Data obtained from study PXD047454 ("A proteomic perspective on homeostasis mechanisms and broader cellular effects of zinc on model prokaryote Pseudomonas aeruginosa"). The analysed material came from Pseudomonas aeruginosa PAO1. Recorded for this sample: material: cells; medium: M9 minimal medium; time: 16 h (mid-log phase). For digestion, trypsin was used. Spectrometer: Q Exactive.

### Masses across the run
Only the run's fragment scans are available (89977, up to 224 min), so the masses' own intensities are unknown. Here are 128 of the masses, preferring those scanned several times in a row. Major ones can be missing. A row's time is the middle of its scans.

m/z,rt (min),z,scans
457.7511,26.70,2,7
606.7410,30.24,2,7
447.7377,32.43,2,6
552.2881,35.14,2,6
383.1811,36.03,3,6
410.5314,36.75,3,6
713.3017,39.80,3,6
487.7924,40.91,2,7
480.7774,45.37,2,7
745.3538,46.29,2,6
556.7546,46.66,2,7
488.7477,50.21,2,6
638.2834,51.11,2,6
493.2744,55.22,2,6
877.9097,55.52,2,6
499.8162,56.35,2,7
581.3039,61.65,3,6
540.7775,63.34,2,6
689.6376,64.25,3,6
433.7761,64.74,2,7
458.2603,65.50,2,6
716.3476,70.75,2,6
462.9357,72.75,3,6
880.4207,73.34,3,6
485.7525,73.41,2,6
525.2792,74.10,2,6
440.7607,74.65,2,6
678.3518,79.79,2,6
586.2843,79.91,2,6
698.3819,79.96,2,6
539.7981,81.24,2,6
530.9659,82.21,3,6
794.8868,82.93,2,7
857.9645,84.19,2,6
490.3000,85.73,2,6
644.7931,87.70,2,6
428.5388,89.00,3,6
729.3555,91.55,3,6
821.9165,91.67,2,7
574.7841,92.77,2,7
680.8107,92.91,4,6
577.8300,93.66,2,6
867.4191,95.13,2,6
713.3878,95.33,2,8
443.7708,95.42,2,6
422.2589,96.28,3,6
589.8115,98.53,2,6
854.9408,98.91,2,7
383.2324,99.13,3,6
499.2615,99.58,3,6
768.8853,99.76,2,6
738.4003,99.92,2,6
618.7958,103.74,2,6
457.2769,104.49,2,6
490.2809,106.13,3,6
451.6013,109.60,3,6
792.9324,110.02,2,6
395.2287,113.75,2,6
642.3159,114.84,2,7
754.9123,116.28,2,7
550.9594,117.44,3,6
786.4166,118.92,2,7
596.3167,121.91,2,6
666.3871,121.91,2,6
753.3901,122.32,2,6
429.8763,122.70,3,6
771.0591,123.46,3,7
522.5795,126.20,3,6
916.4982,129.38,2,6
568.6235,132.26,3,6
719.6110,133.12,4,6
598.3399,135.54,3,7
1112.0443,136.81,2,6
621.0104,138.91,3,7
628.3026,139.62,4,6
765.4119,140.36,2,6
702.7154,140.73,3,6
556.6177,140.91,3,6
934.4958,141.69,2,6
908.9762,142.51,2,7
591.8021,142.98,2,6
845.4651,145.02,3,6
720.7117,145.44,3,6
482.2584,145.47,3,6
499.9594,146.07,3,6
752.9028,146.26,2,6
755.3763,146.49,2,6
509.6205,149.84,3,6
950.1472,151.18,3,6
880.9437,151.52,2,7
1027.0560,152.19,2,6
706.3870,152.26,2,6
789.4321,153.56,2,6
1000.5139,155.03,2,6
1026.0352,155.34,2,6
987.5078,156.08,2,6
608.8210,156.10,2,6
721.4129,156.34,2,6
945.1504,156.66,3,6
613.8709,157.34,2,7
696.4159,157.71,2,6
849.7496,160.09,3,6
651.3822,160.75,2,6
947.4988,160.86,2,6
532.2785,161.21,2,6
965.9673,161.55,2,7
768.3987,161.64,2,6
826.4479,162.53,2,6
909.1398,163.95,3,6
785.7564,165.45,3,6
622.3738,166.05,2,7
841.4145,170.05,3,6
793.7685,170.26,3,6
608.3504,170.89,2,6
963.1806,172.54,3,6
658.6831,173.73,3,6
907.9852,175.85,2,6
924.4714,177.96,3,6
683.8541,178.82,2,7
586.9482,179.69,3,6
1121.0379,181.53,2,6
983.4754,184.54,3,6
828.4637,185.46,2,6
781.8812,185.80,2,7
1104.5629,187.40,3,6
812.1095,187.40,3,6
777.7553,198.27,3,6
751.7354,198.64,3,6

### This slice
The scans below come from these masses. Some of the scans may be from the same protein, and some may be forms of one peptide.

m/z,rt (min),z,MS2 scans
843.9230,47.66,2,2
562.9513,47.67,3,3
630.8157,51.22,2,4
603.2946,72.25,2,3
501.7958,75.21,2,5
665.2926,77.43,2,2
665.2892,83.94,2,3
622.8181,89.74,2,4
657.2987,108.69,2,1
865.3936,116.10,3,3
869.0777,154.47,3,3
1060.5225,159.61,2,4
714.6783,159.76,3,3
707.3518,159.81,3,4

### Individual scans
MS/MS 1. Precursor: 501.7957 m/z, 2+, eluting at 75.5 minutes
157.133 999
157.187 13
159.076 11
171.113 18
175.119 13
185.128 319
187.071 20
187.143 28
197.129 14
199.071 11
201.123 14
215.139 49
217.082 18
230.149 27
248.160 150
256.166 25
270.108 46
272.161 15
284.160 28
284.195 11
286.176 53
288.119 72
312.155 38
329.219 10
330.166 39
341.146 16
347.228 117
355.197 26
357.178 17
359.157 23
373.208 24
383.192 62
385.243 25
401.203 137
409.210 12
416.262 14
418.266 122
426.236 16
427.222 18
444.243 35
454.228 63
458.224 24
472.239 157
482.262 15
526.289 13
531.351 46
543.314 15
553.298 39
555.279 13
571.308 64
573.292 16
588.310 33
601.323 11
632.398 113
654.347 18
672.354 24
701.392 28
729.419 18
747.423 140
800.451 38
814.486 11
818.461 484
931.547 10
Proposed peptide: AIADTLAVTK
ID confidence: about even
Alternatives: ALADTLAVTK [about even]
Protein: Motility hub protein FimV (fimV, Q9HZA6)
Peak labels under the best match: 248.160 is y2; 347.228 is y3; 418.266 is y4; 531.351 is y5; 632.398 is y6; 747.423 is y7; 818.461 is y8; 931.547 is y9; 185.128 is b2; 256.166 is b3; 472.239 is b5; 230.149 is y2-H2O; 329.219 is y3-H2O; 729.419 is y7-H2O; 800.451 is y8-H2O; 454.228 is b5-H2O; 157.133 is a2; 444.243 is a5; 159.076 is internal-AD-CO; 171.113 is internal-AV; 187.071 is internal-AD; 187.143 is internal-TL-CO; 197.129 is internal-TL-H2O; 199.071 is internal-DT-H2O; 201.123 is internal-VT; 215.139 is internal-TL; 217.082 is internal-DT; 270.108 is internal-ADT-H2O; 272.161 is internal-AVT; 284.195 is internal-LAV; 286.176 is internal-TLA; 288.119 is internal-ADT; 312.155 is internal-DTL-H2O; 330.166 is internal-DTL; 385.243 is internal-TLAV; 401.203 is internal-IADT

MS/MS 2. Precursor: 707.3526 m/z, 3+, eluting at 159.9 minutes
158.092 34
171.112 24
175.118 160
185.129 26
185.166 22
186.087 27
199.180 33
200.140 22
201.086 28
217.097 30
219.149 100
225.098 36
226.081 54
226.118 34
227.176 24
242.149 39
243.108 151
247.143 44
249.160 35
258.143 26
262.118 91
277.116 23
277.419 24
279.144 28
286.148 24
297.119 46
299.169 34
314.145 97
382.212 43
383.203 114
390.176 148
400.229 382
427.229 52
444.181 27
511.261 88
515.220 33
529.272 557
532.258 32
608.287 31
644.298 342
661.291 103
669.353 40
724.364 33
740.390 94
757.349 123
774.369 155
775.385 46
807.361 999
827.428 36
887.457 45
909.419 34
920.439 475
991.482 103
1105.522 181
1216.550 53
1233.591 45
Proposed peptide: FNQAAELLQNAIYDEPQR
ID confidence: almost certain
Protein: Motility hub protein FimV (fimV, Q9HZA6)
Peak labels: 175.118 is y1; 400.229 is y3; 529.272 is y4; 644.298 is y5; 807.361 is y6; 920.439 is y7; 991.482 is y8; 1105.522 is y9; 1233.591 is y10; 262.118 is b2; 390.176 is b3; 661.291 is b6; 774.369 is b7; 887.457 is b8; 158.092 is y1-NH3; 286.148 is y2-NH3; 383.203 is y3-NH3; 511.261 is y4-H2O; 1216.550 is y10-NH3; 608.287 is y10-H2O++; 444.181 is b4-NH3; 515.220 is b5-NH3; 757.349 is b7-NH3; 185.129 is internal-AI; 186.087 is internal-NA; 199.180 is internal-LL-CO; 201.086 is internal-AE; 226.118 is internal-PQ; 227.176 is internal-LL; 242.149 is internal-LQ; 243.108 is internal-NQ; 299.169 is internal-NAI; 314.145 is internal-NQA; 427.229 is internal-LQNA

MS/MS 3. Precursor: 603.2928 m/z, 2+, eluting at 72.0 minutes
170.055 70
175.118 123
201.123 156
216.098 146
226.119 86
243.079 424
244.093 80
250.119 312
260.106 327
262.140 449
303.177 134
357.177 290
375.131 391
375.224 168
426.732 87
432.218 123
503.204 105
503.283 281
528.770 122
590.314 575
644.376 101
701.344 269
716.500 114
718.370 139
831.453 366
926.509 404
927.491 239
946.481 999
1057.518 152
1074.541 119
Proposed peptide: MQDLQSQLDK
ID confidence: almost certain
Protein: Motility hub protein FimV (fimV, Q9HZA6)
Peak labels: 262.140 is y2; 375.224 is y3; 503.283 is y4; 590.314 is y5; 718.370 is y6; 831.453 is y7; 946.481 is y8; 1074.541 is y9; 260.106 is b2; 375.131 is b3; 701.344 is y6-NH3; 1057.518 is y9-NH3; 528.770 is y9-H2O++; 243.079 is b2-NH3; 216.098 is internal-QS; 244.093 is internal-QD; 357.177 is internal-QDL

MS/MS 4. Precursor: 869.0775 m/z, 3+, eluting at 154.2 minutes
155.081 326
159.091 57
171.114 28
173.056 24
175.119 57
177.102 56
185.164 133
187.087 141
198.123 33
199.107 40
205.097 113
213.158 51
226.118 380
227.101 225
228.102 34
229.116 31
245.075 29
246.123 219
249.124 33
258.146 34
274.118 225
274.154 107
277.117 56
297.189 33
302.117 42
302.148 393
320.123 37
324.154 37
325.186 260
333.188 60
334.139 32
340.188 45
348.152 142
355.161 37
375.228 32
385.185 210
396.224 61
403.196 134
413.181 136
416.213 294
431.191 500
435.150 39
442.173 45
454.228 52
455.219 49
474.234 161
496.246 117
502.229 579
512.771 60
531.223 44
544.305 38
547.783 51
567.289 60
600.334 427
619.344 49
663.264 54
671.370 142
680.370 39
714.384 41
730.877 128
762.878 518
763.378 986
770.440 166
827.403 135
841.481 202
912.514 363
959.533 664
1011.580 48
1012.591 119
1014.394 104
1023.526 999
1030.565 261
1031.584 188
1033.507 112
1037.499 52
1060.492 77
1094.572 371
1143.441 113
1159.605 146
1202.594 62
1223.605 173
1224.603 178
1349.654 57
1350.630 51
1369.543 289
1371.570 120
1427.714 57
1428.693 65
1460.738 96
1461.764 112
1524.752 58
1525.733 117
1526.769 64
Proposed peptide: DGFDDLTLDEPEPQVAAVAPQVEK and a sodium ion in place of a proton (+21.982 Da), position not fixed by the fragments
ID confidence: about even
Protein: Motility hub protein FimV (fimV, Q9HZA6), if the peptide is right
Peak labels: 375.228 is y3; 600.334 is y5; 671.370 is y6; 770.440 is y7; 841.481 is y8; 912.514 is y9; 1011.580 is y10; 173.056 is b2; 320.123 is b3; 435.150 is b4; 663.264 is b6; 1014.394 is b9; 1143.441 is b10; 1369.543 is b12; 258.146 is y2-H2O; 302.117 is b3-H2O

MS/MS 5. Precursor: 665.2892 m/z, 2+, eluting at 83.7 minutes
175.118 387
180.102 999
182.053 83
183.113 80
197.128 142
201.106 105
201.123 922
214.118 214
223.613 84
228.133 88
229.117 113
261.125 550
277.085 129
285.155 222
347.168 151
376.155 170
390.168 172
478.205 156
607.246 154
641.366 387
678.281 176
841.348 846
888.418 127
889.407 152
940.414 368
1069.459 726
Proposed peptide: LM(+15.99)EVYAEMGDR
ID confidence: highly likely
Protein: Motility hub protein FimV (fimV, Q9HZA6)
Peak labels: 175.118 is y1; 347.168 is y3; 478.205 is y4; 607.246 is y5; 678.281 is y6; 841.348 is y7; 940.414 is y8; 1069.459 is y9; 261.125 is b2; 390.168 is b3; 197.128 is b2-CH4SO; 201.123 is internal-EV-CO; 229.117 is internal-EV; 277.085 is internal-M(+15.99)E; 376.155 is internal-M(+15.99)EV

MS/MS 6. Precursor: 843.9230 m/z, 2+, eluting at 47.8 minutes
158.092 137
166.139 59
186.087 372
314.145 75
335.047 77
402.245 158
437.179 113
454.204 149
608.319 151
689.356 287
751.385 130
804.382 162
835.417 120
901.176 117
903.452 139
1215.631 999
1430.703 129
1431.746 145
Proposed peptide: NAAGSAPSKVDATDNLR
ID confidence: almost certain
Protein: Motility hub protein FimV (fimV, Q9HZA6)
Peak labels: 402.245 is y3; 689.356 is y6; 804.382 is y7; 903.452 is y8; 1215.631 is y11; 608.319 is y11++; 751.385 is y15++; 186.087 is b2; 314.145 is b4; 454.204 is b6-H2O; 158.092 is a2

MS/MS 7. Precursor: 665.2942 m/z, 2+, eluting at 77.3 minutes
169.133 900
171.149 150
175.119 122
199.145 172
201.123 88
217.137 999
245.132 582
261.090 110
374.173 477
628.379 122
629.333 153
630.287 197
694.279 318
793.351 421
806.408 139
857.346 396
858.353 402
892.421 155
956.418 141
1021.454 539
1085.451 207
Proposed peptide: LMEVYAEM(+15.99)GDR
ID confidence: almost certain
Protein: Motility hub protein FimV (fimV, Q9HZA6)
Peak labels: 175.119 is y1; 694.279 is y6; 857.346 is y7; 956.418 is y8; 1085.451 is y9; 245.132 is b2; 374.173 is b3; 630.287 is y6-CH4SO; 793.351 is y7-CH4SO; 1021.454 is y9-CH4SO; 217.137 is a2; 261.090 is internal-ME; 858.353 is y7 M+1

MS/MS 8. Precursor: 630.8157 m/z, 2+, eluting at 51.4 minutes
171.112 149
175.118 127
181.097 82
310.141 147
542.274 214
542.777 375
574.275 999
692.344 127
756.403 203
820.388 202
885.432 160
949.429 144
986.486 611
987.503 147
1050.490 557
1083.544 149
Proposed peptide: IPTEQQM(+15.99)LER
ID confidence: almost certain
Protein: Motility hub protein FimV (fimV, Q9HZA6)
Peak labels: 175.118 is y1; 692.344 is y5; 820.388 is y6; 949.429 is y7; 1050.490 is y8; 574.275 is y9++; 756.403 is y6-CH4SO; 986.486 is y8-CH4SO; 1083.544 is y9-CH4SO; 542.274 is y9-CH4SO++

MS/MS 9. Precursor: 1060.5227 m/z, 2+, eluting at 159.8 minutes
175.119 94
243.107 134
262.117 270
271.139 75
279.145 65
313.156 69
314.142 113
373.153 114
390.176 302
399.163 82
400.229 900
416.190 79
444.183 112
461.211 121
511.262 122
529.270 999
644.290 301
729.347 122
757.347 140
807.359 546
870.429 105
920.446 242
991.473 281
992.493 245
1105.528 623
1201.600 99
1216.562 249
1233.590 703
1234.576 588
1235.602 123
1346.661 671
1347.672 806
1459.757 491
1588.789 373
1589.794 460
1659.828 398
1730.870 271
The same neutral mass as scan 2, at another charge and at about the same time. Shared peaks include scan 2's y3, y4, y5, y6, y7, y8, y9 and y10.
Proposed peptide: FNQAAELLQNAIYDEPQR
ID confidence: almost certain
Protein: Motility hub protein FimV (fimV, Q9HZA6)
Peak labels: 175.119 is y1; 400.229 is y3; 529.270 is y4; 644.290 is y5; 807.359 is y6; 920.446 is y7; 991.473 is y8; 1105.528 is y9; 1233.590 is y10; 1346.661 is y11; 1459.757 is y12; 1588.789 is y13; 1659.828 is y14; 1730.870 is y15; 262.117 is b2; 390.176 is b3; 461.211 is b4; 511.262 is y4-H2O; 1216.562 is y10-NH3; 373.153 is b3-NH3; 444.183 is b4-NH3; 757.347 is b7-NH3; 870.429 is b8-NH3; 243.107 is internal-NQ; 271.139 is internal-QAA; 314.142 is internal-NQA; 1347.672 is y11 M+1; 1589.794 is y13 M+1

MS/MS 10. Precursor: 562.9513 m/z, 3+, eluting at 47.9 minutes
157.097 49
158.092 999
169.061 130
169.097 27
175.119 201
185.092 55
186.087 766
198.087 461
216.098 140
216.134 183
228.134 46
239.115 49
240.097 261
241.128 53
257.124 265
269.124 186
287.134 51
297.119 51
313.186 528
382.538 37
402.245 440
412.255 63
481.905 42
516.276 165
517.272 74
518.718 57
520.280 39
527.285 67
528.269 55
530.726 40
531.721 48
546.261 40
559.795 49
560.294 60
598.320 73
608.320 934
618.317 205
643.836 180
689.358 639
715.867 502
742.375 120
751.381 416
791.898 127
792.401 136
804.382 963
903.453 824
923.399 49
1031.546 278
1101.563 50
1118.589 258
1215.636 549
Same neutral mass as scan 6, at another charge and at about the same time. Recurring here: scan 6's b2, y3, y6, y7, y8, y11, y11++ and y15++.
Proposed peptide: NAAGSAPSKVDATDNLR
ID confidence: almost certain
Protein: Motility hub protein FimV (fimV, Q9HZA6)
Peak labels: 175.119 is y1; 402.245 is y3; 517.272 is y4; 618.317 is y5; 689.358 is y6; 804.382 is y7; 903.453 is y8; 1031.546 is y9; 516.276 is y9++; 1118.589 is y10; 559.795 is y10++; 1215.636 is y11; 608.320 is y11++; 643.836 is y12++; 715.867 is y14++; 751.381 is y15++; 186.087 is b2; 257.124 is b3; 1101.563 is y10-NH3; 742.375 is y15-H2O++; 169.061 is b2-NH3; 239.115 is b3-H2O; 240.097 is b3-NH3; 297.119 is b4-NH3; 158.092 is a2; 157.097 is internal-PS-CO; 169.097 is internal-AP; 185.092 is internal-PS; 198.087 is internal-AGS-H2O; 216.098 is internal-AGS; 216.134 is internal-SK; 228.134 is internal-NL; 287.134 is internal-AAGS; 313.186 is internal-PSK; 412.255 is internal-PSKV; 527.285 is internal-PSKVD; 598.320 is internal-PSKVDA; 560.294 is y10++ M+1

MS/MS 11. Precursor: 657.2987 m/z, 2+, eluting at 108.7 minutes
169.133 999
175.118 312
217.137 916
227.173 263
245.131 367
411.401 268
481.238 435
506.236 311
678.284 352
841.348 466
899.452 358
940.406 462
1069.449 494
Compared with scan 5, this peptide measures about 15.98 Da lighter. Recurring here: scan 5's y1, y6, y7, y8 and y9.
Proposed peptide: LMEVYAEMGDR
ID confidence: almost certain
Protein: Motility hub protein FimV (fimV, Q9HZA6)
Peak labels: 175.118 is y1; 678.284 is y6; 841.348 is y7; 940.406 is y8; 1069.449 is y9; 245.131 is b2; 217.137 is a2

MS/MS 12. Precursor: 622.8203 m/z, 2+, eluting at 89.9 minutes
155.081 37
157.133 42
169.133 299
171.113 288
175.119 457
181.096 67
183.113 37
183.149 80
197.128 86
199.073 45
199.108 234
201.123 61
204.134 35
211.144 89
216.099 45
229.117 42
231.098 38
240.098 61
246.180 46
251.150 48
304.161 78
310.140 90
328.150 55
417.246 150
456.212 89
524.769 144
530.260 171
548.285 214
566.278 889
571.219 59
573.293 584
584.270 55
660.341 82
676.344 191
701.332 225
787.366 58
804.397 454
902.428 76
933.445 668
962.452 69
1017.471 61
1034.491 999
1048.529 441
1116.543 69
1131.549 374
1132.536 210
Relative to scan 8, the neutral mass is about 15.99 Da lighter. Recurring here: scan 8's y1. Shifted by that mass, divided by the ion's charge: that scan's y5 to 676.344, y6 to 804.397, y7 to 933.445, y8 to 1034.491, y9++ to 566.278.
Proposed peptide: IPTEQQMLER
ID confidence: almost certain
Protein: Motility hub protein FimV (fimV, Q9HZA6)
Peak labels: 175.119 is y1; 304.161 is y2; 417.246 is y3; 548.285 is y4; 676.344 is y5; 804.397 is y6; 933.445 is y7; 1034.491 is y8; 1131.549 is y9; 566.278 is y9++; 211.144 is b2; 1017.471 is y8-NH3; 183.149 is a2; 171.113 is internal-PT-CO; 181.096 is internal-PT-H2O; 199.108 is internal-PT; 231.098 is internal-TE; 310.140 is internal-PTE-H2O; 328.150 is internal-PTE; 584.270 is internal-PTEQQ

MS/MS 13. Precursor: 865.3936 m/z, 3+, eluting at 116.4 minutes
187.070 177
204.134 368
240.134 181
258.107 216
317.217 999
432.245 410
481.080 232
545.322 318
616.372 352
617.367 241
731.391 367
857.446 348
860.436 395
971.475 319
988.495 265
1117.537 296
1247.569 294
Proposed peptide: EKEEAQAFAADTGEEQEDALDLGK
ID confidence: highly likely
Protein: Motility hub protein FimV (fimV, Q9HZA6)
Peak labels: 204.134 is y2; 317.217 is y3; 432.245 is y4; 616.372 is y6; 731.391 is y7; 860.436 is y8; 988.495 is y9; 1117.537 is y10; 971.475 is y9-NH3; 240.134 is b2-H2O; 187.070 is internal-AD; 258.107 is internal-EQ

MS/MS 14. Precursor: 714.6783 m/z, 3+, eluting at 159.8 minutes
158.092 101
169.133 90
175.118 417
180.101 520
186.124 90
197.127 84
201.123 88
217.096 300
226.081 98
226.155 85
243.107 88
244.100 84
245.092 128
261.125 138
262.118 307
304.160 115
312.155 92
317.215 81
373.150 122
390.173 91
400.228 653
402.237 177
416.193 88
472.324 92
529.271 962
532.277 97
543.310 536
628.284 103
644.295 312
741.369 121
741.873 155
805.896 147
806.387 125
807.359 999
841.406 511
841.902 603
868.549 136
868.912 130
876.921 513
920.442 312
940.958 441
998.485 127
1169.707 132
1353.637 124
Proposed peptide: none found

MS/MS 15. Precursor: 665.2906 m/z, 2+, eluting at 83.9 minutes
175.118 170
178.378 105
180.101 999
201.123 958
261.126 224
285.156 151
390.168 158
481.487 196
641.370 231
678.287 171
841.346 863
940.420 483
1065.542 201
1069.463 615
Same precursor as scan 5 and at about the same time. Shared peaks include that scan's b2, b3, y1, y6, y7, y8 and y9.
Proposed peptide: LM(+15.99)EVYAEMGDR
ID confidence: highly likely
Protein: Motility hub protein FimV (fimV, Q9HZA6)
Peak labels: 175.118 is y1; 678.287 is y6; 841.346 is y7; 940.420 is y8; 1069.463 is y9; 261.126 is b2; 390.168 is b3

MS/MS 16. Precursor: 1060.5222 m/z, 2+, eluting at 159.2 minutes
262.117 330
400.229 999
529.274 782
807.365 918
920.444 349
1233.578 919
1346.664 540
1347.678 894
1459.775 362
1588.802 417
Same precursor as scan 9. The peaks in common include scan 9's b2, y3, y4, y6, y7, y10, y11 and y13.
Proposed peptide: FNQAAELLQNAIYDEPQR
ID confidence: almost certain
Protein: Motility hub protein FimV (fimV, Q9HZA6)
Peak labels: 400.229 is y3; 529.274 is y4; 807.365 is y6; 920.444 is y7; 1233.578 is y10; 1346.664 is y11; 1588.802 is y13; 262.117 is b2

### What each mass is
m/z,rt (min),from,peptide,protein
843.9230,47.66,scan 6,NAAGSAPSKVDATDNLR,fimV
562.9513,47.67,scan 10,NAAGSAPSKVDATDNLR,fimV
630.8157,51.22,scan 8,IPTEQQM(+15.99)LER,fimV
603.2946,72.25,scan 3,MQDLQSQLDK,fimV
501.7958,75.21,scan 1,AIADTLAVTK (I or L uncertain),fimV
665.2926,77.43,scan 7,LMEVYAEM(+15.99)GDR,fimV
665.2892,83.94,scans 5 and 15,LM(+15.99)EVYAEMGDR,fimV
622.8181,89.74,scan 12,IPTEQQMLER,fimV
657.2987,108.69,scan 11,LMEVYAEMGDR,fimV
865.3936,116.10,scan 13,EKEEAQAFAADTGEEQEDALDLGK,fimV
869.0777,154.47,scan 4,DGFDDLTLDEPEPQVAAVAPQVEK with a sodium ion in place of a proton (+21.982 Da) (unlocalised) (only a guess),"fimV, if the peptide is right"
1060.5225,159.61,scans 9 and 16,FNQAAELLQNAIYDEPQR,fimV
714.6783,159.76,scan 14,no label,-
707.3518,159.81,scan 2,FNQAAELLQNAIYDEPQR,fimV

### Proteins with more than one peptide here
- Scans 1, 2, 3, 5, 6, 7, 8, 9, 10, 11, 12, 13, 15 and 16: 7 peptides of Motility hub protein FimV (fimV, Q9HZA6). These scans cover residues 229-238, 276-292, 314-323, 340-349, 492-515, 560-577 and 584-594 of its 919 residues. Scan 4 may belong here too.